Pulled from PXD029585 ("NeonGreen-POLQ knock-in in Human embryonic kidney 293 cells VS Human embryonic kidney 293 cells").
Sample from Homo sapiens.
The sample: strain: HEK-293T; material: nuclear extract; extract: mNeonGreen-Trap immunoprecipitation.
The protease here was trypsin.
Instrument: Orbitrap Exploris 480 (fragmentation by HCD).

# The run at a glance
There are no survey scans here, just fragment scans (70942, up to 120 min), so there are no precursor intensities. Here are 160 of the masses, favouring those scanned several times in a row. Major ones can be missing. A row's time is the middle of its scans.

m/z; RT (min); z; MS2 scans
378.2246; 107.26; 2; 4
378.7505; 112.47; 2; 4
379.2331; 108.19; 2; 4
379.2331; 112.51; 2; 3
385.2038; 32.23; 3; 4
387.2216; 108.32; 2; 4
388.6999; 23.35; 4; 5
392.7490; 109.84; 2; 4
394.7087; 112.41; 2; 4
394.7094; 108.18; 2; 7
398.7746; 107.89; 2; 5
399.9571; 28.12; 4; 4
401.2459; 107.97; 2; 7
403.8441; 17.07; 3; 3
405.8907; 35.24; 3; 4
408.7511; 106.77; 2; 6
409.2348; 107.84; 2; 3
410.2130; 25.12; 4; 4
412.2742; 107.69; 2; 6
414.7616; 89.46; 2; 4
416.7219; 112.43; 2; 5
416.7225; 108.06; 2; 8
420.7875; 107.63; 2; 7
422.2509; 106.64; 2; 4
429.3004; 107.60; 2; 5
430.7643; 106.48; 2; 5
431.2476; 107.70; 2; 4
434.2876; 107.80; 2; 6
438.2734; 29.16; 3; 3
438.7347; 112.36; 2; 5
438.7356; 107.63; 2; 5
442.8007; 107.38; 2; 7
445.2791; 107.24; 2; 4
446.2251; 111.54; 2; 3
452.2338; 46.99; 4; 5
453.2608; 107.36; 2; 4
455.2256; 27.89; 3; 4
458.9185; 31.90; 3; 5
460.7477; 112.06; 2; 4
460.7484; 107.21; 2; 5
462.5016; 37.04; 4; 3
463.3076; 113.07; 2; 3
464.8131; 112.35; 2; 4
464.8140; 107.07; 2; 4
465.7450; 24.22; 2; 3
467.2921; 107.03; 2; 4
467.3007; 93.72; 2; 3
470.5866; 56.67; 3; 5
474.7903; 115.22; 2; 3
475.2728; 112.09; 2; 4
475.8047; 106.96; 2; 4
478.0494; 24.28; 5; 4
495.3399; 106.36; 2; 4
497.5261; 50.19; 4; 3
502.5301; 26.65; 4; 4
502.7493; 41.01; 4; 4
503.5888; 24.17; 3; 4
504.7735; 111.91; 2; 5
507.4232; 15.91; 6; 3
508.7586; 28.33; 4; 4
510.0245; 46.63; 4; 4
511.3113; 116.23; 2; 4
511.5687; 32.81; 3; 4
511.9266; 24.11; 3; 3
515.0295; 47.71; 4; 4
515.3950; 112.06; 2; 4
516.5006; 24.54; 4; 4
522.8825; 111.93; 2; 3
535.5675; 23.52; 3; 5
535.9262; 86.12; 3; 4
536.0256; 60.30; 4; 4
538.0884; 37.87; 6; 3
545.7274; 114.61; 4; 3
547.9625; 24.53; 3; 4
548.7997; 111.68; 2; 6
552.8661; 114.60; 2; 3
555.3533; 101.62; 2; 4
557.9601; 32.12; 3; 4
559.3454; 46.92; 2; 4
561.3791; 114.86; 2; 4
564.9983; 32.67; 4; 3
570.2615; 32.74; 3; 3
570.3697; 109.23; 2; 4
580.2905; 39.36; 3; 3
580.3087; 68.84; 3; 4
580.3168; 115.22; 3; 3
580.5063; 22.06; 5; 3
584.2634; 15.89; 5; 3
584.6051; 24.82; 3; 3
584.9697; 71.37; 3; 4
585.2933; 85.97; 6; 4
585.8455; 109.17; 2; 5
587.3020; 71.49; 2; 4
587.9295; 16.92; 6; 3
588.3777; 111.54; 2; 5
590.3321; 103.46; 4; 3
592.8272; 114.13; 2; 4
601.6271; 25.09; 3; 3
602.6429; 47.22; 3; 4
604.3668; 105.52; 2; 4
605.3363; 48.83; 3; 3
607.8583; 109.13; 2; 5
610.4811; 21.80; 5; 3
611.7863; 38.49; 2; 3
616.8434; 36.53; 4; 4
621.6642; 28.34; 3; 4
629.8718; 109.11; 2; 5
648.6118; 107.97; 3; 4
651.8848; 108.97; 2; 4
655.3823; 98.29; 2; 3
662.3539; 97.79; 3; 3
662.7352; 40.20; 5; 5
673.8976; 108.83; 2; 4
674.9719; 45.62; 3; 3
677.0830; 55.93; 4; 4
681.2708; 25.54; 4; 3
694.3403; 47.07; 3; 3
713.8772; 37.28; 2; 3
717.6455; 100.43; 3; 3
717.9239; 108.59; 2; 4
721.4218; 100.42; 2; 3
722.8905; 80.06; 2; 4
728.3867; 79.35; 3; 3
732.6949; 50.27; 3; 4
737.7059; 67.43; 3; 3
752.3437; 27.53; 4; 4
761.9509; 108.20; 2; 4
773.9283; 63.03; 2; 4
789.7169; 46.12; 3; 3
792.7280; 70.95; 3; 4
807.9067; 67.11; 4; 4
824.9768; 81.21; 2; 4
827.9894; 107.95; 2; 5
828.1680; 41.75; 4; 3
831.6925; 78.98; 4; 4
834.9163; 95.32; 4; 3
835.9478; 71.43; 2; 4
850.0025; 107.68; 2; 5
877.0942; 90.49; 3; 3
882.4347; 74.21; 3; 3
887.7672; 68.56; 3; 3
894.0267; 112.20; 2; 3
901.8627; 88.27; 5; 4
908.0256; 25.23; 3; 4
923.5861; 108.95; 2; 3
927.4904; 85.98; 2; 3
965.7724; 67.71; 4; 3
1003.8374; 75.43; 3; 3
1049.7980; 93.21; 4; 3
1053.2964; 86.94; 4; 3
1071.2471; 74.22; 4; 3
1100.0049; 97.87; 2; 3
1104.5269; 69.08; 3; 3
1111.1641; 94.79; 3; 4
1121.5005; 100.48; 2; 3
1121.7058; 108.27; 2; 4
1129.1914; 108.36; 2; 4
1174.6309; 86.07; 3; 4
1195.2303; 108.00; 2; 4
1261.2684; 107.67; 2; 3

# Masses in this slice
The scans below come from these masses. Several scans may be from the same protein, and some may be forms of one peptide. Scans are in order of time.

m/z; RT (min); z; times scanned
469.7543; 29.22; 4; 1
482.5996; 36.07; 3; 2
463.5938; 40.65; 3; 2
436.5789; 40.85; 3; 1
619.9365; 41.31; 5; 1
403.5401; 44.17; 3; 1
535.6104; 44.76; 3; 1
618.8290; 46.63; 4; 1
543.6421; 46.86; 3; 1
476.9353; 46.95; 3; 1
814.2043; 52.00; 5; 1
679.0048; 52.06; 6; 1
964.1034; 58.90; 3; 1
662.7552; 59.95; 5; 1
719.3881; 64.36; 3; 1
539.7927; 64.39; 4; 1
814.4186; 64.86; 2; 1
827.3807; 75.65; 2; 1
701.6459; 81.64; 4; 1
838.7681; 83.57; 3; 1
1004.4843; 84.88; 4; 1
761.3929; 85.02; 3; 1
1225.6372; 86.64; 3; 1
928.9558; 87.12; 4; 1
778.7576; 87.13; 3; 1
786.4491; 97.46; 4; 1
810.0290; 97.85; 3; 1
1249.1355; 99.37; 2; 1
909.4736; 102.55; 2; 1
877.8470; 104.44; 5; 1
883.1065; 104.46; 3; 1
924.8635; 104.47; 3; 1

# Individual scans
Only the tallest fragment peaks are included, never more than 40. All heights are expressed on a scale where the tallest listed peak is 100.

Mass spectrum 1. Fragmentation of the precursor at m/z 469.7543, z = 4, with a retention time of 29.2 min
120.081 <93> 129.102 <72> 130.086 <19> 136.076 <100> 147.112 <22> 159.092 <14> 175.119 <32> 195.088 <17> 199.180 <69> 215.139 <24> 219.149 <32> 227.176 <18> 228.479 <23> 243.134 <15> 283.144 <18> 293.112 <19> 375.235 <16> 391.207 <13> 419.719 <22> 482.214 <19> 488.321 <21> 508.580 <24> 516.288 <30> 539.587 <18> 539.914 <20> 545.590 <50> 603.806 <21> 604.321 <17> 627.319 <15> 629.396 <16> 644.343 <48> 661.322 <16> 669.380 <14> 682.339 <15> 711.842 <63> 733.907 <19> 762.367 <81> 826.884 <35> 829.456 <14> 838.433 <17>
Call: VFYELQHSDKPVGTKK
Confidence in the match: 0.90
From: Ubiquitin carboxyl-terminal hydrolase 7 (USP7, Q93009)
Annotation: y1+ = 147.11, y6+ = 629.40, y12++ = 669.38, y13++ = 733.91, y1-H2O+ = 129.10, y1-NH3+ = 130.09, y11-NH3++ = 604.32, a2+ = 219.15, imm. F = 120.08, imm. Y = 136.08

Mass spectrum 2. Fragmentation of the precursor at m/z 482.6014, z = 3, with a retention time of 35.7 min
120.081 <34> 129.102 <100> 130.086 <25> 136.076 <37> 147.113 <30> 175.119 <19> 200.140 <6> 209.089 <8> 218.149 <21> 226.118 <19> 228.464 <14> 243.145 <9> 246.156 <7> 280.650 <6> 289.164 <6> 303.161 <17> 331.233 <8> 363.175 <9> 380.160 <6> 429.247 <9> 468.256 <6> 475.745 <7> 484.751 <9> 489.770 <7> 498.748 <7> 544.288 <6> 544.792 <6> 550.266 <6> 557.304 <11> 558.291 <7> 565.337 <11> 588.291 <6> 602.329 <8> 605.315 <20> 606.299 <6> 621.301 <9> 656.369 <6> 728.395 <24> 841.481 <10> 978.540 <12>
Call: KNPQHLYSFIAK
Confidence in the match: 0.99
From: E3 ubiquitin-protein ligase SHPRH (SHPRH, Q149N8)
Annotation: y1+ = 147.11, y2+ = 218.15, y3+ = 331.23, y5+ = 565.34, y6+ = 728.40, y7+ = 841.48, y8+ = 978.54, y8++ = 489.77, y10++ = 602.33, b2+ = 243.15, b4+ = 468.26, b5+ = 605.32, b5++ = 303.16, b8++ = 484.75, y1-H2O+ = 129.10, y1-NH3+ = 130.09, y2-H2O+ = 200.14, y9-H2O++ = 544.79, b2-NH3+ = 226.12, b5-NH3+ = 588.29, b8-H2O++ = 475.75, internal PQH = 363.18, imm. F = 120.08, imm. Y = 136.08

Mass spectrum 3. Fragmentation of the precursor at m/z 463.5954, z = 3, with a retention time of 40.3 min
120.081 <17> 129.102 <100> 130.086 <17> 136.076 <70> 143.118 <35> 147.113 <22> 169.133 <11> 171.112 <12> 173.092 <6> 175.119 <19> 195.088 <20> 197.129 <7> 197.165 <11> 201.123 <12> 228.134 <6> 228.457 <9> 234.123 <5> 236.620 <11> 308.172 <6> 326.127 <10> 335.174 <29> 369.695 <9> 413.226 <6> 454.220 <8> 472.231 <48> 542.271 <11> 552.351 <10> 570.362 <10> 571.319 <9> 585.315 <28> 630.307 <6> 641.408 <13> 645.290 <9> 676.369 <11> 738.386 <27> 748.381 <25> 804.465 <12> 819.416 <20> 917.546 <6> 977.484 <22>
Call: KLGLGTAYIHGMK
Confidence in the match: 0.99
From: Dolichol-phosphate mannosyltransferase subunit 1 (DPM1, O60762)
Annotation: y1+ = 147.11, y3+ = 335.17, y4+ = 472.23, y4++ = 236.62, y5+ = 585.32, y6+ = 748.38, y7+ = 819.42, y9+ = 977.48, b6+ = 570.36, b8+ = 804.47, b9+ = 917.55, y1-H2O+ = 129.10, y1-NH3+ = 130.09, y4-H2O+ = 454.22, b6-H2O+ = 552.35, internal LG-CO = 143.12, internal LG = 171.11, internal TA = 173.09, internal HG = 195.09, internal GLG = 228.13, internal IHG = 308.17, internal HGM = 326.13, imm. Y = 136.08

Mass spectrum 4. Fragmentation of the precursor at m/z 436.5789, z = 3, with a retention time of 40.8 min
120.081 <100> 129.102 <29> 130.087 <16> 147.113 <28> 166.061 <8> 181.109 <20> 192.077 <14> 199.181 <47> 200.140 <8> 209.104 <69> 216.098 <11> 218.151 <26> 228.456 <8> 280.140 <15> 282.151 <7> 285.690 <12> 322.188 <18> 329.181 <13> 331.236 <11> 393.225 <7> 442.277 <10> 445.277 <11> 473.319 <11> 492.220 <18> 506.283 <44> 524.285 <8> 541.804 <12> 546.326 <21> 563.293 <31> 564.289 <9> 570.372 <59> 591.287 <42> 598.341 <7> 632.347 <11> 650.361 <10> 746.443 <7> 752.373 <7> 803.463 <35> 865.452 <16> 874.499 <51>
Call: DRYGVFPLRGK
Confidence in the match: 0.99
From: DNA topoisomerase 2-beta (TOP2B, Q02880)
Annotation: y1+ = 147.11, y4+ = 473.32, y5+ = 570.37, y5++ = 285.69, b4+ = 492.22, b5+ = 591.29, y1-H2O+ = 129.10, y1-NH3+ = 130.09, a5+ = 563.29, imm. F = 120.08
Likely interfering peptide: LIAHAGSLTNLAK, charge 3, m/z 436.93; its peaks: y2+ = 218.15, y3+ = 331.24, y4+ = 445.28, y5+ = 546.33, b7+ = 650.36, y7+ = 746.44, y8+ = 803.46, y9+ = 874.50

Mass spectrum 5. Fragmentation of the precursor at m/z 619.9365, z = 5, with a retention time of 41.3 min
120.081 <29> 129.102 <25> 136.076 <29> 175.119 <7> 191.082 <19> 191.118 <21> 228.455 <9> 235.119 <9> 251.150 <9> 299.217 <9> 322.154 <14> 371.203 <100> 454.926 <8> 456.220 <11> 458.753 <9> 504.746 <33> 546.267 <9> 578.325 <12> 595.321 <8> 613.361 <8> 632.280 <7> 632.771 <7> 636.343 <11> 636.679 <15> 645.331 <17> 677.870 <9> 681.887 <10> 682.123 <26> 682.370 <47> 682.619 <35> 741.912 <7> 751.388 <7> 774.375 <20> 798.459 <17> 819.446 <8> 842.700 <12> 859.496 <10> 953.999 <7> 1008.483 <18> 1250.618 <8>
Call: VRDPREPKPNPPVLHIIEPHEVEQNR
Confidence in the match: 0.90
From: E3 ubiquitin-protein ligase SHPRH (SHPRH, Q149N8)
Annotation: y1+ = 175.12, y4+ = 546.27, y5+ = 645.33, y6+ = 774.38, y7++ = 456.22, y8+ = 1008.48, y8++ = 504.75, y10+ = 1250.62, y16++ = 954.00, y16+++ = 636.34, b3+ = 371.20, b10++ = 595.32, b13++ = 741.91, b14++ = 798.46, b15+++ = 578.33, b2-NH3++ = 120.08, internal PH = 235.12, internal LH = 251.15, y16+++ M+1 = 636.68

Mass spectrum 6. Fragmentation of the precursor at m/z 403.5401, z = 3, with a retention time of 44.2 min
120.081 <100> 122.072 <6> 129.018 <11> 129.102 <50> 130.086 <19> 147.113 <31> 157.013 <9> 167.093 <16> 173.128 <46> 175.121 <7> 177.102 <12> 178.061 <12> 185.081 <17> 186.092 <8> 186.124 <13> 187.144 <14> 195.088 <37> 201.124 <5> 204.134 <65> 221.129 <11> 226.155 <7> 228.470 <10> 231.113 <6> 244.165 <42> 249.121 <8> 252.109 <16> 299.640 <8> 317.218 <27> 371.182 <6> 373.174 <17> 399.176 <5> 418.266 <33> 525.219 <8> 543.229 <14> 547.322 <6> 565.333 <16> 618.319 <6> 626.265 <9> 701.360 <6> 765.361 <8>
Call: GHGFSGTFTLGK
Confidence in the match: 0.99
From: E3 ubiquitin-protein ligase SHPRH (SHPRH, Q149N8)
Annotation: y1+ = 147.11, y2+ = 204.13, y3+ = 317.22, y4+ = 418.27, y5+ = 565.33, b2+ = 195.09, b3+ = 252.11, b4+ = 399.18, b6+ = 543.23, y1-H2O+ = 129.10, y1-NH3+ = 130.09, y2-H2O+ = 186.12, y4-NH3++ = 201.12, y5-H2O+ = 547.32, b6-H2O+ = 525.22, b7-H2O+ = 626.27, a2+ = 167.09, a4+ = 371.18, internal TF-CO = 221.13, internal TF-H2O = 231.11, internal TF = 249.12, imm. F = 120.08

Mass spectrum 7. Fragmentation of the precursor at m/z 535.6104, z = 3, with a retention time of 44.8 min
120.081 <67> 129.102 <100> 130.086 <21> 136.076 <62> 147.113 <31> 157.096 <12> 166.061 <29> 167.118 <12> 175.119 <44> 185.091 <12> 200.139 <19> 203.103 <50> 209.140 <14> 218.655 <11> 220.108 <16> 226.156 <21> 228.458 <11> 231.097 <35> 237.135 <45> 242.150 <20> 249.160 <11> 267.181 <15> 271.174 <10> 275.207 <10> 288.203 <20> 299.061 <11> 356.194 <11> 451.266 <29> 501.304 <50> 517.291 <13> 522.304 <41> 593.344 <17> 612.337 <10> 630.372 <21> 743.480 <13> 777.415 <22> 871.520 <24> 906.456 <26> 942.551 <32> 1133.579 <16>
Call: TEIQNIEFEPKEK
Confidence in the match: 0.98
From: E3 ubiquitin-protein ligase SHPRH (SHPRH, Q149N8)
Annotation: y1+ = 147.11, y4+ = 501.30, y6+ = 777.42, y7+ = 906.46, y9+ = 1133.58, b2+ = 231.10, y1-H2O+ = 129.10, y1-NH3+ = 130.09, y4-H2O++ = 242.15, y5-H2O+ = 612.34, a2+ = 203.10, internal IQN = 356.19, imm. F = 120.08
Likely interfering peptide: KAQLIVGWR, charge 2, m/z 535.83; its peaks: y1+ = 175.12, b2+ = 200.14, y4+ = 517.29, y5+ = 630.37, y7+ = 871.52, y8+ = 942.55

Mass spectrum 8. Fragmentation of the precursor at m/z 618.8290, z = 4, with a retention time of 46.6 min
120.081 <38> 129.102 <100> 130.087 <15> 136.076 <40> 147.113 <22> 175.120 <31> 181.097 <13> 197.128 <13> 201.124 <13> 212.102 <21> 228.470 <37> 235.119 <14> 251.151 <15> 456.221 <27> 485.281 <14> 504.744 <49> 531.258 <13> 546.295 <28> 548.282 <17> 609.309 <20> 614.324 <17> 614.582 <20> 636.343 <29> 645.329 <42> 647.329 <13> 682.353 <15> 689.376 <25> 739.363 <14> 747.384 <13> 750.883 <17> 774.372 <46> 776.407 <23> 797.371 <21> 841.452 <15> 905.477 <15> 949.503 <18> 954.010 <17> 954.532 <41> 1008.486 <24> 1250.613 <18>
Relative to scan 5, this peptide measures about 623.36 Da lighter. Recurring here: that scan's y5+, y6+, y7++, y8+, y8++, y10+, y16++ and y16+++.
Call: EPKPNPPVLHIIEPHEVEQNR
Confidence in the match: 0.99
From: E3 ubiquitin-protein ligase SHPRH (SHPRH, Q149N8)
Annotation: y1+ = 175.12, y5+ = 645.33, y6+ = 774.37, y7++ = 456.22, y8+ = 1008.49, y8++ = 504.74, y10+ = 1250.61, y11++ = 682.35, y12++ = 750.88, y15++ = 905.48, y16++ = 954.01, y16+++ = 636.34, b5-H2O+ = 548.28, b8-H2O+ = 841.45, b9-H2O+ = 954.53, p-H2O++++ = 614.32, internal PV = 197.13, internal PN = 212.10, internal PH = 235.12, internal LH = 251.15

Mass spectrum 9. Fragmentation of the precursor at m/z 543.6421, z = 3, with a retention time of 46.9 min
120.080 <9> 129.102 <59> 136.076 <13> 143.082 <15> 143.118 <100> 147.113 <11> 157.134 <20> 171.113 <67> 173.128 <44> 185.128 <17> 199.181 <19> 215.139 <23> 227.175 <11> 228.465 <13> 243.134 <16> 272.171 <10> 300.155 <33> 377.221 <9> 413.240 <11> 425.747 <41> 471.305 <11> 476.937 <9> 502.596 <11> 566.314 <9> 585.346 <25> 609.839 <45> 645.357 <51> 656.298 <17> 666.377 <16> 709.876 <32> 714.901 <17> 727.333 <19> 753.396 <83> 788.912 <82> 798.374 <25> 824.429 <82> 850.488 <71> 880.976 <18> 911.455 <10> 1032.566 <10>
Call: SIPSLVDGFKPGQRK
Confidence in the match: 0.90
From: DNA topoisomerase 2-beta (TOP2B, Q02880)
Annotation: y1+ = 147.11, y5+ = 585.35, y9+ = 1032.57, y10++ = 566.31, y12++ = 666.38, y13++ = 714.90, y13+++ = 476.94, y1-H2O+ = 129.10, a2+ = 173.13, imm. F = 120.08
Likely interfering peptide: GLELLAASEAPRDPPGQAKPR, charge 4, m/z 544.05; its peaks: b2+ = 171.11, y2+ = 272.17, b3+ = 300.16, b4+ = 413.24, y4+ = 471.31, y8+ = 850.49

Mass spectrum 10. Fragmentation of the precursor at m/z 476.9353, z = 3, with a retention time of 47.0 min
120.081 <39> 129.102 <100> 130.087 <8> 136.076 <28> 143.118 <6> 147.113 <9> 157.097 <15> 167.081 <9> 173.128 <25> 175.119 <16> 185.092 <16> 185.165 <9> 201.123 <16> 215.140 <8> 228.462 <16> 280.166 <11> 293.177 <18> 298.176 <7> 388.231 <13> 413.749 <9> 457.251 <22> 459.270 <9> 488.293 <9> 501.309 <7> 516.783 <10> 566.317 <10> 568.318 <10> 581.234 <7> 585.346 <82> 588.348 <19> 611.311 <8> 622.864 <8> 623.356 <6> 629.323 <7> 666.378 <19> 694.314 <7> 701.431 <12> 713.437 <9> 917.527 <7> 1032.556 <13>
Compared with scan 9, the neutral mass is about 200.12 Da lighter. Recurring here: that scan's y1+, y5+, y9+, y10++ and y12++.
Call: PSLVDGFKPGQRK
Confidence in the match: 0.99
From: DNA topoisomerase 2-beta (TOP2B, Q02880)
Annotation: y1+ = 147.11, y4+ = 488.29, y5+ = 585.35, y5++ = 293.18, y6+ = 713.44, y8+ = 917.53, y8++ = 459.27, y9+ = 1032.56, y9++ = 516.78, y10++ = 566.32, y11++ = 622.86, y12++ = 666.38, b2+ = 185.09, b3+ = 298.18, y1-H2O+ = 129.10, y1-NH3+ = 130.09, y5-NH3+ = 568.32, b2-H2O+ = 167.08, b3-H2O+ = 280.17, a2+ = 157.10, internal SL-CO = 173.13, internal SL = 201.12, imm. F = 120.08

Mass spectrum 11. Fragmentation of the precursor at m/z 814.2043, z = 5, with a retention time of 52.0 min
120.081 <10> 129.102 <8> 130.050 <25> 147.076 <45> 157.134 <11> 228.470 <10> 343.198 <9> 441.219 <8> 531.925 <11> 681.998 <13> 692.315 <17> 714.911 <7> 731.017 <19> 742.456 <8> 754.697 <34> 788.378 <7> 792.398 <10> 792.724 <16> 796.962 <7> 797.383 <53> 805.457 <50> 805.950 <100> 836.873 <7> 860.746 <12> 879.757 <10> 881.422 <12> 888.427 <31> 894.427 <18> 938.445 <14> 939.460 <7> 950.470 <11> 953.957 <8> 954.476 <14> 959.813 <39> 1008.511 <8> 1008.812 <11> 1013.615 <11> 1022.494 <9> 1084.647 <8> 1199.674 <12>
Call: ALSGPEPAKDNVEDRTPEHFALVPLTESQGPPHSGSGSR
Confidence in the match: 0.60
Alternative assignments: other, 0.40
From: AF4/FMR2 family member 1 (AFF1, P51825), if the peptide is right
Annotation: y9+ = 881.42, y9++ = 441.22, y10+ = 938.45, y14++ = 692.32, y16++ = 797.38, y16+++ = 531.93, b18++ = 953.96, b19++ = 1022.49, b19+++ = 682.00, b20+++ = 731.02, b21+++ = 754.70, b22+++ = 792.40, y16-H2O++ = 788.38, a2+ = 157.13, imm. F = 120.08

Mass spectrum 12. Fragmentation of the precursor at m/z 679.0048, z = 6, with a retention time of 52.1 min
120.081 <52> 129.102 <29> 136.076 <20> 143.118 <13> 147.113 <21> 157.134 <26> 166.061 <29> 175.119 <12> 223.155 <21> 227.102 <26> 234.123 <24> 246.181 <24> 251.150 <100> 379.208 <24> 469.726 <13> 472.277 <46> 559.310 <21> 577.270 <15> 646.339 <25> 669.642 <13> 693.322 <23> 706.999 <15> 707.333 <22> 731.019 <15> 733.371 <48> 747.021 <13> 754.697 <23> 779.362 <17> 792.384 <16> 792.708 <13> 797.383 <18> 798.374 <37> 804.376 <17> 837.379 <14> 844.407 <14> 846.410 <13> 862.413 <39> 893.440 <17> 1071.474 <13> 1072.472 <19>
Call: ALSGPEPAKDNVEDRTPEHFALVPLTESQGPPHSGSGSR isolated at M+2
Confidence in the match: 0.60
Alternative assignments: other, 0.40
From: AF4/FMR2 family member 1 (AFF1, P51825), if the peptide is right
Annotation: y1+ = 175.12, y10++ = 469.73, y12++ = 577.27, y16++ = 797.38, b20+++ = 731.02, b21+++ = 754.70, a2+ = 157.13, imm. F = 120.08

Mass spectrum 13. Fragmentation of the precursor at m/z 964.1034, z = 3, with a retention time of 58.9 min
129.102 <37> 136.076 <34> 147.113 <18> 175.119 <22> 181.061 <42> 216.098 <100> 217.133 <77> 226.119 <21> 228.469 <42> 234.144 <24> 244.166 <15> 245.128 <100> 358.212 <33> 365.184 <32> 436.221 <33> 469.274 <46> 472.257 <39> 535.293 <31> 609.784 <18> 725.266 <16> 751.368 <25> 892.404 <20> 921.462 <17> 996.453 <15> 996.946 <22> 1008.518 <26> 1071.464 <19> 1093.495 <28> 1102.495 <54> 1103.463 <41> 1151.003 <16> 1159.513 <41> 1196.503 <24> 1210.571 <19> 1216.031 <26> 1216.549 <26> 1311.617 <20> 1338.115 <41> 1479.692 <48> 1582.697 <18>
Call: SQPFINPDSQGHCPATSDSGITDVAMSK
Confidence in the match: 0.99
From: E3 ubiquitin-protein ligase SHPRH (SHPRH, Q149N8)
Annotation: y1+ = 147.11, y2+ = 234.14, y3+ = 365.18, y4+ = 436.22, y5+ = 535.29, y7+ = 751.37, y9+ = 921.46, y10+ = 1008.52, y12+ = 1210.57, y13+ = 1311.62, y15+ = 1479.69, y16+ = 1582.70, y20++ = 996.45, y22++ = 1102.50, y23++ = 1159.51, y24++ = 1216.03, y26++ = 1338.12, y26+++ = 892.40, b2+ = 216.10, y1-H2O+ = 129.10, y22-H2O++ = 1093.50, y23-NH3++ = 1151.00, internal PF-CO = 217.13, internal QP = 226.12, internal PF = 245.13, internal PFI = 358.21, internal PFIN = 472.26

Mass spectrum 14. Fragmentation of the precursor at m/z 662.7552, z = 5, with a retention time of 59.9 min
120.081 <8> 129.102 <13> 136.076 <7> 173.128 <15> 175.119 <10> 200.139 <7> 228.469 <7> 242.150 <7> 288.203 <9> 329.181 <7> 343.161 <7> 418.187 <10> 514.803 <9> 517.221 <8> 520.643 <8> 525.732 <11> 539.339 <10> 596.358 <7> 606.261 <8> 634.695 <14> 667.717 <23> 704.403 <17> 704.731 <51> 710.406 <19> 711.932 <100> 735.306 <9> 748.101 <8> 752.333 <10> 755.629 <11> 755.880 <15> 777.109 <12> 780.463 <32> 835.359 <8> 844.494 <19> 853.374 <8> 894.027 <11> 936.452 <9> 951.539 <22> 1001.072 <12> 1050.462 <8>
Call: QTHQQETQSIQVDVQHPALIPVLRPYQR
Confidence in the match: 0.90
From: E3 ubiquitin-protein ligase SHPRH (SHPRH, Q149N8)
Annotation: y1+ = 175.12, y8++ = 514.80, y12++ = 711.93, y13++ = 780.46, y13+++ = 520.64, y14++ = 844.49, y15++ = 894.03, y15+++ = 596.36, y16++ = 951.54, y16+++ = 634.70, y17++ = 1001.07, y17+++ = 667.72, y18+++ = 710.41, y19+++ = 748.10, y20+++ = 777.11, b6+ = 752.33, b7+ = 853.37, b5-NH3+ = 606.26, b6-NH3+ = 735.31, b7-H2O++ = 418.19, b9-H2O+ = 1050.46, b9-H2O++ = 525.73, internal IQ = 242.15, internal QSI = 329.18, internal QVD = 343.16, imm. Y = 136.08

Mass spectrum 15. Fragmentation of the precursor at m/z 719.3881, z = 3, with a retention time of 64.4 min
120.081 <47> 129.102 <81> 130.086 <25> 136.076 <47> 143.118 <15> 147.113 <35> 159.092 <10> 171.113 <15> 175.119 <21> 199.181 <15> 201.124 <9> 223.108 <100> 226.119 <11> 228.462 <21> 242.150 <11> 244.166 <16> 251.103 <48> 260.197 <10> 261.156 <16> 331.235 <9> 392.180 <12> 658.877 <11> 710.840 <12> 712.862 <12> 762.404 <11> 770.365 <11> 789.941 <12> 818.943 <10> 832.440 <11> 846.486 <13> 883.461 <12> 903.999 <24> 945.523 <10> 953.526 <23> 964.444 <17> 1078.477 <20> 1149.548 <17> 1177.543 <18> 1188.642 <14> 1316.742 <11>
Call: SYVDLYVKDKLDETGVALK
Confidence in the match: 0.99
From: DNA topoisomerase 2-beta (TOP2B, Q02880)
Annotation: y1+ = 147.11, y2+ = 260.20, y3+ = 331.24, y5++ = 244.17, y8+ = 832.44, y9+ = 945.52, y11+ = 1188.64, y12+ = 1316.74, y12++ = 658.88, y14++ = 789.94, y15++ = 846.49, y16++ = 904.00, y17++ = 953.53, b2+ = 251.10, y1-H2O+ = 129.10, y1-NH3+ = 130.09, a2+ = 223.11, internal VA-CO = 143.12, internal VA = 171.11, internal DLY = 392.18, imm. Y = 136.08

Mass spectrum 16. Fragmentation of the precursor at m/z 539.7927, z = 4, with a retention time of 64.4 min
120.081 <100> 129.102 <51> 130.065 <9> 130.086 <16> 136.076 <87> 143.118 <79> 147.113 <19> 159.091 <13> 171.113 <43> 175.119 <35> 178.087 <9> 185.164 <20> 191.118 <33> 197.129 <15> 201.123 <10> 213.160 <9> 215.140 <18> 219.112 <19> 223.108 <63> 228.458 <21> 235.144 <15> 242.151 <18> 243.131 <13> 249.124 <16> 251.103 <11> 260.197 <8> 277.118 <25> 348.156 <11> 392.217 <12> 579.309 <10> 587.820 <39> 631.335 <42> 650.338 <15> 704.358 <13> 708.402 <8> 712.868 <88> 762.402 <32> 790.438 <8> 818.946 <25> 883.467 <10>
The same neutral mass as scan 15, at another charge and at about the same time. The peaks in common include that scan's b2+, y1+ and y2+.
Call: SYVDLYVKDKLDETGVALK
Confidence in the match: 0.60
Alternative assignments: other, 0.40
From: DNA topoisomerase 2-beta (TOP2B, Q02880), if the peptide is right
Annotation: y1+ = 147.11, y2+ = 260.20, y13++ = 708.40, b2+ = 251.10, y1-H2O+ = 129.10, y1-NH3+ = 130.09, a2+ = 223.11, imm. Y = 136.08

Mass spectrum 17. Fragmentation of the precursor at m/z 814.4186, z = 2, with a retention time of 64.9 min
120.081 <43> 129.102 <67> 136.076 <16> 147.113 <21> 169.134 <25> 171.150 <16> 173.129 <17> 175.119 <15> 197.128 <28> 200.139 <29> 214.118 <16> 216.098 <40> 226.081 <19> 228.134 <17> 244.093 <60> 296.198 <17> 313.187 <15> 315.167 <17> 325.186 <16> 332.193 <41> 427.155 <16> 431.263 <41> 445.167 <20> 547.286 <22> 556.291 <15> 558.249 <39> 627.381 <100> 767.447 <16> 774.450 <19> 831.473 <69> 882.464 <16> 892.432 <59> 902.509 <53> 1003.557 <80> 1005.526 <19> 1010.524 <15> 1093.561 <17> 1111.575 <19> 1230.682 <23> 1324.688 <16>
Call: VVNYFIPSHYFGGK
Confidence in the match: 0.90
From: E3 ubiquitin-protein ligase SHPRH (SHPRH, Q149N8)
Annotation: y1+ = 147.11, y8+ = 892.43, y9+ = 1005.53, b3+ = 313.19, y1-H2O+ = 129.10, a2+ = 171.15, imm. F = 120.08, imm. Y = 136.08
Likely interfering peptide: NESNIKPVQTVNITAGFPVVGQK, charge 3, m/z 814.11; its peaks: b2+ = 244.09, y3+ = 332.19, y4+ = 431.26, b4+ = 445.17, b5+ = 558.25, y6+ = 627.38, y7+ = 774.45, y8+ = 831.47, b8+ = 882.46, y9+ = 902.51, y10+ = 1003.56, b9+ = 1010.52, b10+ = 1111.58, y12+ = 1230.68, b12+ = 1324.69

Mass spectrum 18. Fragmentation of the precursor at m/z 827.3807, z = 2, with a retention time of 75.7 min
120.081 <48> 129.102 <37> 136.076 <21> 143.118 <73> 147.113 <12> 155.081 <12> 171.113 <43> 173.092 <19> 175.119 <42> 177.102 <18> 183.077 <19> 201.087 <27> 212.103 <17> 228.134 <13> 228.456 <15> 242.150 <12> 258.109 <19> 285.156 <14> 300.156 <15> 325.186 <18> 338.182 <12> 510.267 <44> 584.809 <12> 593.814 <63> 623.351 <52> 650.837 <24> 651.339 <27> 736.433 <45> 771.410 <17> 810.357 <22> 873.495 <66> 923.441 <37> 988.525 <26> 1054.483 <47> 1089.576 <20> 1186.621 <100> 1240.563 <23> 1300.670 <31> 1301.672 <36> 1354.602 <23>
Call: EAVNWMLQQECFR
Confidence in the match: 0.99
From: E3 ubiquitin-protein ligase SHPRH (SHPRH, Q149N8)
Annotation: y1+ = 175.12, y6+ = 810.36, y7+ = 923.44, y8+ = 1054.48, y9+ = 1240.56, y10+ = 1354.60, b2+ = 201.09, b3+ = 300.16, b2-H2O+ = 183.08, a2+ = 173.09, internal AVN = 285.16, imm. F = 120.08

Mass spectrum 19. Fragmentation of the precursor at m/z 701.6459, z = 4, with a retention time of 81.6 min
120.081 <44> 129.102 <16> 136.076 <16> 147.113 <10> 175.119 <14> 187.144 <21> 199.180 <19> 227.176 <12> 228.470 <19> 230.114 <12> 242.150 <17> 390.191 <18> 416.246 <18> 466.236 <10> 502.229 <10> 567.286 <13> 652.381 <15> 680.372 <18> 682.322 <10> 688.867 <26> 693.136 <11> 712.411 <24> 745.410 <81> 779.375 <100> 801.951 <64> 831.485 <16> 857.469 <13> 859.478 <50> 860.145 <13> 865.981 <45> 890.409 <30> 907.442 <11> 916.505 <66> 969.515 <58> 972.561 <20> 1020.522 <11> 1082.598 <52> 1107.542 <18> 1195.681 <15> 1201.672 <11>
Call: IISRGANFLTQILLRPGASDLTGSFR
Confidence in the match: 0.99
From: Dolichol-phosphate mannosyltransferase subunit 1 (DPM1, O60762)
Annotation: y1+ = 175.12, y4+ = 466.24, y5+ = 567.29, y6+ = 680.37, y11+ = 1107.54, y13++ = 688.87, y14++ = 745.41, y15++ = 801.95, y16++ = 865.98, y17++ = 916.51, b2+ = 227.18, b7+ = 712.41, b8+ = 859.48, b9+ = 972.56, b11+ = 1201.67, y16-NH3++ = 857.47, a2+ = 199.18, a8+ = 831.49, internal TQ = 230.11, internal QI = 242.15, imm. F = 120.08
Likely interfering peptide: KGPNVVGPYGLLQPFADAMK, charge 3, m/z 701.38; its peaks: y1+ = 147.11, b7+ = 652.38, y6+ = 682.32, y7+ = 779.38, b10+ = 969.52, y9+ = 1020.52, b11+ = 1082.60, b12+ = 1195.68

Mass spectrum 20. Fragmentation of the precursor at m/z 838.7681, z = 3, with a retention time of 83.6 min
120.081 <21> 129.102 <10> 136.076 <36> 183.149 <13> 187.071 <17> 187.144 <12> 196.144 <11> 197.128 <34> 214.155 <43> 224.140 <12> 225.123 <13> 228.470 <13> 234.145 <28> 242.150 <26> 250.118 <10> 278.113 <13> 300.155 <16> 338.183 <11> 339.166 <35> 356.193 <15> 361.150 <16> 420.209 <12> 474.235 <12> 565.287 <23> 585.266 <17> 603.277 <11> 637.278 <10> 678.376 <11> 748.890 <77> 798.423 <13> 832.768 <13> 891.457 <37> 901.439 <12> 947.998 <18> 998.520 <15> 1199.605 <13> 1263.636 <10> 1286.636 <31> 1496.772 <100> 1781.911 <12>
Call: QLNYTIGEVPISFVDRVYGESK
Confidence in the match: 0.99
From: Dolichol-phosphate mannosyltransferase subunit 1 (DPM1, O60762)
Annotation: y2+ = 234.15, y4+ = 420.21, y10+ = 1199.61, y11+ = 1286.64, y13+ = 1496.77, y13++ = 748.89, y14++ = 798.42, y16+ = 1781.91, y16++ = 891.46, y17++ = 948.00, y18++ = 998.52, b2+ = 242.15, b3+ = 356.19, y1-H2O+ = 129.10, b2-H2O+ = 224.14, b2-NH3+ = 225.12, b3-H2O+ = 338.18, b3-NH3+ = 339.17, b5-NH3+ = 603.28, b8-H2O+ = 901.44, a2+ = 214.16, p-H2O+++ = 832.77, internal GE = 187.07, internal VP = 197.13, internal NY-CO = 250.12, internal NY = 278.11, internal IGE = 300.16, imm. F = 120.08, imm. Y = 136.08

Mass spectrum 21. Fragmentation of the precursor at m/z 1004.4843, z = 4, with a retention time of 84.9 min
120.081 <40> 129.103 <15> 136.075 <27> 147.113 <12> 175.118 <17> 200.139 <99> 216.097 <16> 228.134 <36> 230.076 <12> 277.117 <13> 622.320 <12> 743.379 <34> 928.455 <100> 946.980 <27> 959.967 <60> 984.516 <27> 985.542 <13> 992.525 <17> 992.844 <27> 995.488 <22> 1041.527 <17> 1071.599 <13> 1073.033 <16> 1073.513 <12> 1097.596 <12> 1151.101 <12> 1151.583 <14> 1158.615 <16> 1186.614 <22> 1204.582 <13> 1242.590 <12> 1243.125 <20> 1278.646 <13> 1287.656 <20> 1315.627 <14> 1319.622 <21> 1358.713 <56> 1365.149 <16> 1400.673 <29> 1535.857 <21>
Call: NIFESFVDYVAVEQLDGDNKYDAGEHGLQEAEKGVK isolated at M+1
Confidence in the match: 0.60
Alternative assignments: other, 0.40
From: Ubiquitin carboxyl-terminal hydrolase 7 (USP7, Q93009), if the peptide is right
Annotation: y1+ = 147.11, y24++ = 1315.63, y25++ = 1365.15, y26++ = 1400.67, b2+ = 228.13, y1-H2O+ = 129.10, y23-NH3++ = 1242.59, a2+ = 200.14, imm. F = 120.08, imm. Y = 136.08

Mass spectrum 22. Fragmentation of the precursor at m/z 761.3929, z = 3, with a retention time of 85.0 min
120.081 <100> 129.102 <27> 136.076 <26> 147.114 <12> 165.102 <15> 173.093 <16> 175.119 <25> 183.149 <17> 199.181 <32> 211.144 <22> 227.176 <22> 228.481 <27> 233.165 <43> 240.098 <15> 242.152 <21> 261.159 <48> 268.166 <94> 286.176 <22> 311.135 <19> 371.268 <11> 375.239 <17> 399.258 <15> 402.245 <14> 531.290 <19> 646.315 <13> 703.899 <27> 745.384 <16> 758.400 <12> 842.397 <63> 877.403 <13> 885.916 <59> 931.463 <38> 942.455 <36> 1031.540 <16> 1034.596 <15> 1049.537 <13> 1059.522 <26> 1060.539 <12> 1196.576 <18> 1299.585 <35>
Call: ATLIISPSSICHQWVDEINR
Confidence in the match: 0.99
From: E3 ubiquitin-protein ligase SHPRH (SHPRH, Q149N8)
Annotation: y1+ = 175.12, y3+ = 402.25, y4+ = 531.29, y5+ = 646.32, y6+ = 745.38, y7+ = 931.46, y8+ = 1059.52, y9+ = 1196.58, y10+ = 1299.59, y14++ = 842.40, y15++ = 885.92, y16++ = 942.46, b2+ = 173.09, b3+ = 286.18, b4+ = 399.26, y15-NH3++ = 877.40, b3-H2O+ = 268.17, a4+ = 371.27, internal LI-CO = 199.18, internal LI = 227.18

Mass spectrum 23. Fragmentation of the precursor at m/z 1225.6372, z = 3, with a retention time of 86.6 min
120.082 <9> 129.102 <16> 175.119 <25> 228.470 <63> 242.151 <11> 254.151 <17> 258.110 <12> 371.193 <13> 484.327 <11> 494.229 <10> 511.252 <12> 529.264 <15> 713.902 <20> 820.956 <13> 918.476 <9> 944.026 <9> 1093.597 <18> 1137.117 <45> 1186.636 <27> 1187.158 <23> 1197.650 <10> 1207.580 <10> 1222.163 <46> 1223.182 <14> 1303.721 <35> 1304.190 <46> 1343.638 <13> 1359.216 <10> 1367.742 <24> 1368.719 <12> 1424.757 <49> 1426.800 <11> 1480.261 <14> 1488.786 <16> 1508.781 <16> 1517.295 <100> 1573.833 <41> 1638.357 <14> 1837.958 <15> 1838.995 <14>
Call: GTIQELGQNQYAVSGEIFVVDRNTVEITELPVR
Confidence in the match: 0.90
From: DNA topoisomerase 2-beta (TOP2B, Q02880)
Annotation: y1+ = 175.12, y4+ = 484.33, y12+ = 1426.80, y12++ = 713.90, y14++ = 820.96, y16++ = 944.03, y19++ = 1093.60, y20++ = 1137.12, y21++ = 1186.64, y22++ = 1222.16, y24++ = 1367.74, y25++ = 1424.76, y26++ = 1488.79, y27++ = 1517.30, y28++ = 1573.83, y29++ = 1638.36, b5+ = 529.26, y24-NH3++ = 1359.22, y26-NH3++ = 1480.26, y27-NH3++ = 1508.78, b3-H2O+ = 254.15, b5-H2O+ = 511.25, p++ = 1837.96, internal IQ = 242.15, internal QE = 258.11, internal IQE = 371.19, imm. F = 120.08

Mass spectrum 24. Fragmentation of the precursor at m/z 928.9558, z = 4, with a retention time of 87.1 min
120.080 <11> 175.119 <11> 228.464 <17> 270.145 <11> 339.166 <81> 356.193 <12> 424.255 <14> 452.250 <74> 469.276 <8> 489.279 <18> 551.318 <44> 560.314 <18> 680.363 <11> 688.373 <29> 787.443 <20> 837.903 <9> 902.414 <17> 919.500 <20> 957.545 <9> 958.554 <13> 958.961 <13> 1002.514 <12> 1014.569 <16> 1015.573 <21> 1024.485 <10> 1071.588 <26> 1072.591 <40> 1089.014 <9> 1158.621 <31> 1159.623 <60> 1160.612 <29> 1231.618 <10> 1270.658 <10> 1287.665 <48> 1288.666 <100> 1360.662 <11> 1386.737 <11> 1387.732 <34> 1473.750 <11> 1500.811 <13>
Call: LFSNTVKGQTAIFEEMIEDEEGLVDDRAPTTTR
Confidence in the match: 0.60
Alternative assignments: other, 0.40
From: E3 ubiquitin-protein ligase SHPRH (SHPRH, Q149N8), if the peptide is right
Annotation: y1+ = 175.12, y15++ = 837.90, y16++ = 902.41, y17++ = 958.96, y18++ = 1024.49, y19++ = 1089.01, y24-H2O++ = 1360.66, imm. F = 120.08

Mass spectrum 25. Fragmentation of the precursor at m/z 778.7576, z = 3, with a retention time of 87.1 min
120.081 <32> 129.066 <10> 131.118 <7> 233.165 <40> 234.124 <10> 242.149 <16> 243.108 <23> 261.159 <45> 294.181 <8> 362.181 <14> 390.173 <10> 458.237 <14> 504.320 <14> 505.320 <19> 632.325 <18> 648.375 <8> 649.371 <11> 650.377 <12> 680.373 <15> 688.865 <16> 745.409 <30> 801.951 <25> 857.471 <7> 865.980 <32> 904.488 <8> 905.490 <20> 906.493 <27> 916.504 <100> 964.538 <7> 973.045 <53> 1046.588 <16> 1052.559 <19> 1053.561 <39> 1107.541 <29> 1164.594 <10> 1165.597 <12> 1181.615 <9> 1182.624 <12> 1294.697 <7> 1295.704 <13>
Against scan 19, the neutral mass is about 469.30 Da lighter. The peaks in common include that scan's y6+, y11+, y13++, y14++, y15++, y16++ and y17++. Shifted by that mass: scan 19's b7+ to 243.11 (b3+ here), b8+ to 390.17 (b4+ here).
Call: GANFLTQILLRPGASDLTGSFR
Confidence in the match: 0.99
From: Dolichol-phosphate mannosyltransferase subunit 1 (DPM1, O60762)
Annotation: y6+ = 680.37, y11+ = 1107.54, y12++ = 632.33, y13++ = 688.87, y14++ = 745.41, y15++ = 801.95, y16++ = 865.98, y17++ = 916.50, y18++ = 973.05, y19++ = 1046.59, b2+ = 129.07, b3+ = 243.11, b4+ = 390.17, y16-NH3++ = 857.47, y18-NH3++ = 964.54, a4+ = 362.18, internal FL-CO = 233.17, internal QI = 242.15, internal FL = 261.16, imm. F = 120.08

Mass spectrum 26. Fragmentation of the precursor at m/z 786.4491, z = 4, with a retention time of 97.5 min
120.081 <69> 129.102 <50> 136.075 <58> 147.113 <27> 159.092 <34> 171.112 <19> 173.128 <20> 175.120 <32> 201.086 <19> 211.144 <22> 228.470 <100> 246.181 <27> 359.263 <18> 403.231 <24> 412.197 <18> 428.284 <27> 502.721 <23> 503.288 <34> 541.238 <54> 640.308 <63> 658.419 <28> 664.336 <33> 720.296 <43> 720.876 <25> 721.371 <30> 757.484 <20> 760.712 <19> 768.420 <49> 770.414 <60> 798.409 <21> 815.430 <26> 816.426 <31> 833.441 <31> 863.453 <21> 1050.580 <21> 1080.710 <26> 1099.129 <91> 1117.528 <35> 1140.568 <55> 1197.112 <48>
Call: QNKYSVLLPTYNERENLPLIVWLLVK
Confidence in the match: 0.90
From: Dolichol-phosphate mannosyltransferase subunit 1 (DPM1, O60762)
Annotation: y1+ = 147.11, y2+ = 246.18, y3+ = 359.26, y5+ = 658.42, y6+ = 757.48, y9+ = 1080.71, y17++ = 1050.58, y18++ = 1099.13, b7+ = 833.44, y1-H2O+ = 129.10, b7-H2O+ = 815.43, b7-NH3+ = 816.43, imm. Y = 136.08, imm. W = 159.09

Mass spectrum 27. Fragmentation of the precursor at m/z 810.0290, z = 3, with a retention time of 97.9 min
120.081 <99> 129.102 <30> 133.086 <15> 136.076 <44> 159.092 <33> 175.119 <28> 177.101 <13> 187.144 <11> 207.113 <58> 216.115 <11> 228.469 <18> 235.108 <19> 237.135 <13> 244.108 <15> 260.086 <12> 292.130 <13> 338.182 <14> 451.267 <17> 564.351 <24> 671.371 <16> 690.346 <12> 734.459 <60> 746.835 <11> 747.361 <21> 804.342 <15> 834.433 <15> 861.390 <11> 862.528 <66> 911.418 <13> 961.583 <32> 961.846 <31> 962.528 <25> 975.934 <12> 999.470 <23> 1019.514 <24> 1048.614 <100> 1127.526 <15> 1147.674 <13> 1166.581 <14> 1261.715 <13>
Call: SFGWETLDSFMQHDVQELCR
Confidence in the match: 0.90
From: Ubiquitin carboxyl-terminal hydrolase 7 (USP7, Q93009)
Annotation: y1+ = 175.12, y8+ = 999.47, y9+ = 1127.53, y12++ = 746.84, y13++ = 804.34, y15++ = 911.42, y16++ = 975.93, b2+ = 235.11, b3+ = 292.13, a2+ = 207.11, imm. F = 120.08, imm. W = 159.09
Likely interfering peptide: SDGIKGLYQGFNVSVQGIIIYR, charge 3, m/z 809.77; its peaks: b3+ = 260.09, y2+ = 338.18, y3+ = 451.27, y4+ = 564.35, b7+ = 671.37, y6+ = 734.46, b8+ = 834.43, y8+ = 961.58, b10+ = 1019.51, y9+ = 1048.61, b11+ = 1166.58

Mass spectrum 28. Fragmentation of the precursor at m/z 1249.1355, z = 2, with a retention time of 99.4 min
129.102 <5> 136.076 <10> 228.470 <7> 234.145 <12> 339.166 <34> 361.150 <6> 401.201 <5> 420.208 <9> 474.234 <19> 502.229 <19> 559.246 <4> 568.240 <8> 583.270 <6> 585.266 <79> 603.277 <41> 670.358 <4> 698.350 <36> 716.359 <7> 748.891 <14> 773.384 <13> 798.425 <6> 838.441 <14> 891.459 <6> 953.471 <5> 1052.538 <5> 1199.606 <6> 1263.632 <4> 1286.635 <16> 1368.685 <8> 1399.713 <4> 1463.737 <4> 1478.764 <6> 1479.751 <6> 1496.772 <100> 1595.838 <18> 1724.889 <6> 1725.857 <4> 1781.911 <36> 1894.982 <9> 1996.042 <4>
Compared with scan 20, the neutral mass is about 17.03 Da lighter. The peaks in common include that scan's y4+, y10+, y11+, y13+, y13++, y14++, y16+ and y16++. Moved by the same mass: that scan's b3+ to 339.17.
Call: [Gln->pyro-Glu]-QLNYTIGEVPISFVDRVYGESK
Confidence in the match: 0.99
From: Dolichol-phosphate mannosyltransferase subunit 1 (DPM1, O60762)
Annotation: y2+ = 234.15, y4+ = 420.21, y5+ = 583.27, y7+ = 838.44, y8+ = 953.47, y9+ = 1052.54, y10+ = 1199.61, y11+ = 1286.64, y12+ = 1399.71, y13+ = 1496.77, y13++ = 748.89, y14+ = 1595.84, y14++ = 798.43, y15+ = 1724.89, y16+ = 1781.91, y16++ = 891.46, y17+ = 1894.98, y18+ = 1996.04, b3+ = 339.17, b4+ = 502.23, b5+ = 603.28, b6+ = 716.36, b7+ = 773.38, y1-H2O+ = 129.10, y13-H2O+ = 1478.76, y13-NH3+ = 1479.75, b5-H2O+ = 585.27, b6-H2O+ = 698.35, a4+ = 474.23, internal TIGE = 401.20, imm. Y = 136.08

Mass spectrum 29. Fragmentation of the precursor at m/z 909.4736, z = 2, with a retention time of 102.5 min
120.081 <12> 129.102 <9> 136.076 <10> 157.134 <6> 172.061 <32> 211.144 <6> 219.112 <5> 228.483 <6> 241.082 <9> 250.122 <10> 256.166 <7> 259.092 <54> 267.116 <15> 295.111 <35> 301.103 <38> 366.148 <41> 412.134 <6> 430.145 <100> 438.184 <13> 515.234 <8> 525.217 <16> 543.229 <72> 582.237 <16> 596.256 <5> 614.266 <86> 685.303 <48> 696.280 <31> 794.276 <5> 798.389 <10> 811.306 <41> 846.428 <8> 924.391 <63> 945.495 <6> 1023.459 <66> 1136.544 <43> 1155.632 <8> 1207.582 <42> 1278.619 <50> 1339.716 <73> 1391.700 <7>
Call: YMAIPSPLVAVEWWR
Confidence in the match: 0.90
From: E3 ubiquitin-protein ligase SHPRH (SHPRH, Q149N8)
Annotation: y6+ = 846.43, y7+ = 945.50, y9+ = 1155.63, y11+ = 1339.72, b2+ = 295.11, b3+ = 366.15, a2+ = 267.12, imm. Y = 136.08

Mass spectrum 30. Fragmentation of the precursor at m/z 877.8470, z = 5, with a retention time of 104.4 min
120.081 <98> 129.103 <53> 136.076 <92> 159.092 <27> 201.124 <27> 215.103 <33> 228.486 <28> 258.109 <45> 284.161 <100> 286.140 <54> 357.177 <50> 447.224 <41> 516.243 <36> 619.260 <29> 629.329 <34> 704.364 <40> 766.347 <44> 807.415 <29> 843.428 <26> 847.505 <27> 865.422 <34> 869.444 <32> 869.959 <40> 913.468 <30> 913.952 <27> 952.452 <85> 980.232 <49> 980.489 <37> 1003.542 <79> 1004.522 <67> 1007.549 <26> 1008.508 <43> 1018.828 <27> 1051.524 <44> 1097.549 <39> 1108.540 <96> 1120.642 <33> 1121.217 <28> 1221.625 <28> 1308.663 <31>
Call: unknown

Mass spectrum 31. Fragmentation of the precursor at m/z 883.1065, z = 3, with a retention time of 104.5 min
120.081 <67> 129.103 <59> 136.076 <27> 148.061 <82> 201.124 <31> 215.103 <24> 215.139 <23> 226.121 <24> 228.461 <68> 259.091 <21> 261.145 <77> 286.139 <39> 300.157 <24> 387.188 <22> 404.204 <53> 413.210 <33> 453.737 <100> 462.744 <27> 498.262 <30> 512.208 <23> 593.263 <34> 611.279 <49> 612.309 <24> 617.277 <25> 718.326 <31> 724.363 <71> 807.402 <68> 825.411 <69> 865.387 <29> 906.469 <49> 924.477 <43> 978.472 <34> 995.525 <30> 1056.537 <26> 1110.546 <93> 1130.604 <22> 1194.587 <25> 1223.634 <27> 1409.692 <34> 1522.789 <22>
Call: HSEASVLTVADLADLFTKETEELE
Confidence in the match: 0.99
From: E3 ubiquitin-protein ligase SHPRH (SHPRH, Q149N8)
Annotation: y1+ = 148.06, y2+ = 261.15, y8+ = 978.47, b5+ = 512.21, b6+ = 611.28, b7+ = 724.36, b8+ = 825.41, b8++ = 413.21, b9+ = 924.48, b9++ = 462.74, b10+ = 995.53, b10++ = 498.26, b11+ = 1110.55, b12+ = 1223.63, b14+ = 1409.69, b15+ = 1522.79, b6-H2O+ = 593.26, b8-H2O+ = 807.40, b8-H2O++ = 404.20, b9-H2O+ = 906.47, b9-H2O++ = 453.74, b20-NH3++ = 1056.54, internal TV = 201.12, internal LT = 215.14, internal EE = 259.09, internal VAD = 286.14, internal ADL = 300.16, internal EASV = 387.19, imm. F = 120.08

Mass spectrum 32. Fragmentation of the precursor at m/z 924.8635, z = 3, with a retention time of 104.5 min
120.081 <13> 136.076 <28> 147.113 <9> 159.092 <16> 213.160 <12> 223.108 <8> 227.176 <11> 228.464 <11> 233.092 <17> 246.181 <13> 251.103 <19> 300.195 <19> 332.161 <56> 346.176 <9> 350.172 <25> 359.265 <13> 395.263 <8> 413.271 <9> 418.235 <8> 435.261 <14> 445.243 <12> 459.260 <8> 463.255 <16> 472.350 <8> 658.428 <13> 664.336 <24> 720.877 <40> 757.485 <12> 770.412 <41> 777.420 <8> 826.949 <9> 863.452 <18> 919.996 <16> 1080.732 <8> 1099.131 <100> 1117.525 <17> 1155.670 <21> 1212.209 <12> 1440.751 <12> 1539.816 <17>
Against scan 26, this peptide measures about 370.20 Da lighter. The peaks in common include that scan's y1+, y2+, y3+, y5+ and y18++.
Call: YSVLLPTYNERENLPLIVWLLVK
Confidence in the match: 0.99
From: Dolichol-phosphate mannosyltransferase subunit 1 (DPM1, O60762)
Annotation: y1+ = 147.11, y2+ = 246.18, y3+ = 359.27, y4+ = 472.35, y5+ = 658.43, y18++ = 1099.13, y19++ = 1155.67, y20++ = 1212.21, b2+ = 251.10, b3+ = 350.17, b4+ = 463.26, b2-H2O+ = 233.09, b3-H2O+ = 332.16, b4-H2O+ = 445.24, a2+ = 223.11, a4+ = 435.26, internal VL = 213.16, internal LL = 227.18, imm. Y = 136.08, imm. W = 159.09

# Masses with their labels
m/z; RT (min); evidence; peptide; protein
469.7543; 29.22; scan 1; VFYELQHSDKPVGTKK; USP7
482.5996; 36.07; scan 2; KNPQHLYSFIAK; SHPRH
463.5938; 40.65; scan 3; KLGLGTAYIHGMK; DPM1
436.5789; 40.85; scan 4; DRYGVFPLRGK; TOP2B
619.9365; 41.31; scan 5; VRDPREPKPNPPVLHIIEPHEVEQNR; SHPRH
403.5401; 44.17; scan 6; GHGFSGTFTLGK; SHPRH
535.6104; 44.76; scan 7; TEIQNIEFEPKEK; SHPRH
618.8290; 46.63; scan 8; EPKPNPPVLHIIEPHEVEQNR; SHPRH
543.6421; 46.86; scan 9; SIPSLVDGFKPGQRK; TOP2B
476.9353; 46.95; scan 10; PSLVDGFKPGQRK; TOP2B
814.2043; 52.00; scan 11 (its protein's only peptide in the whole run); ALSGPEPAKDNVEDRTPEHFALVPLTESQGPPHSGSGSR (uncertain); AFF1, if the peptide is right (rests on one peptide)
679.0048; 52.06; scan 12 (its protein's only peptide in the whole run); ALSGPEPAKDNVEDRTPEHFALVPLTESQGPPHSGSGSR isolated at M+2 (uncertain); AFF1, if the peptide is right (rests on one peptide)
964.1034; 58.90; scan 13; SQPFINPDSQGHCPATSDSGITDVAMSK; SHPRH
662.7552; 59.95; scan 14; QTHQQETQSIQVDVQHPALIPVLRPYQR; SHPRH
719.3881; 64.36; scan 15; SYVDLYVKDKLDETGVALK; TOP2B
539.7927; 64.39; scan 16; SYVDLYVKDKLDETGVALK (uncertain); TOP2B, if the peptide is right
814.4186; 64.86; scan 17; VVNYFIPSHYFGGK; SHPRH
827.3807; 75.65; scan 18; EAVNWMLQQECFR; SHPRH
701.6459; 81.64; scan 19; IISRGANFLTQILLRPGASDLTGSFR; DPM1
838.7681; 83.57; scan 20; QLNYTIGEVPISFVDRVYGESK; DPM1
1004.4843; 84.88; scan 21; NIFESFVDYVAVEQLDGDNKYDAGEHGLQEAEKGVK isolated at M+1 (uncertain); USP7, if the peptide is right
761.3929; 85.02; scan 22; ATLIISPSSICHQWVDEINR; SHPRH
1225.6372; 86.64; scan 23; GTIQELGQNQYAVSGEIFVVDRNTVEITELPVR; TOP2B
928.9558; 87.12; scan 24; LFSNTVKGQTAIFEEMIEDEEGLVDDRAPTTTR (uncertain); SHPRH, if the peptide is right
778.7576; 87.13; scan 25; GANFLTQILLRPGASDLTGSFR; DPM1
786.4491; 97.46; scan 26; QNKYSVLLPTYNERENLPLIVWLLVK; DPM1
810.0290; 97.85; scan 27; SFGWETLDSFMQHDVQELCR; USP7
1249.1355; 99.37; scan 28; [Gln->pyro-Glu]-QLNYTIGEVPISFVDRVYGESK; DPM1
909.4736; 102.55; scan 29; YMAIPSPLVAVEWWR; SHPRH
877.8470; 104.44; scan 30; unknown; -
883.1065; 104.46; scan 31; HSEASVLTVADLADLFTKETEELE; SHPRH
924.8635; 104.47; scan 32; YSVLLPTYNERENLPLIVWLLVK; DPM1

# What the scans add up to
- Scans 1 and 27: 2 peptides of Ubiquitin carboxyl-terminal hydrolase 7 (USP7, Q93009). These scans cover residues 263-278 and 282-301 of its 1102 residues. Scan 21 may belong here too.
- Scans 2, 5, 6, 7, 8, 13, 14, 17, 18, 22, 29 and 31: 12 peptides of E3 ubiquitin-protein ligase SHPRH (SHPRH, Q149N8). These scans cover residues 282-322, 407-420, 424-436, 501-512, 589-616, 717-736, 801-815, 887-898, 1364-1389 and 1660-1683 of its 1683 residues. Scan 24 may belong here too.
- Scans 3, 19, 20, 25, 26, 28 and 32: 6 peptides of Dolichol-phosphate mannosyltransferase subunit 1 (DPM1, O60762). These scans cover residues 24-49, 95-107, 163-188 and 219-240 of its 260 residues.
- Scans 4, 9, 10, 15 and 23: 5 peptides of DNA topoisomerase 2-beta (TOP2B, Q02880). These scans cover residues 290-308, 500-510, 735-749 and 918-950 of its 1626 residues. Scan 16 may belong here too.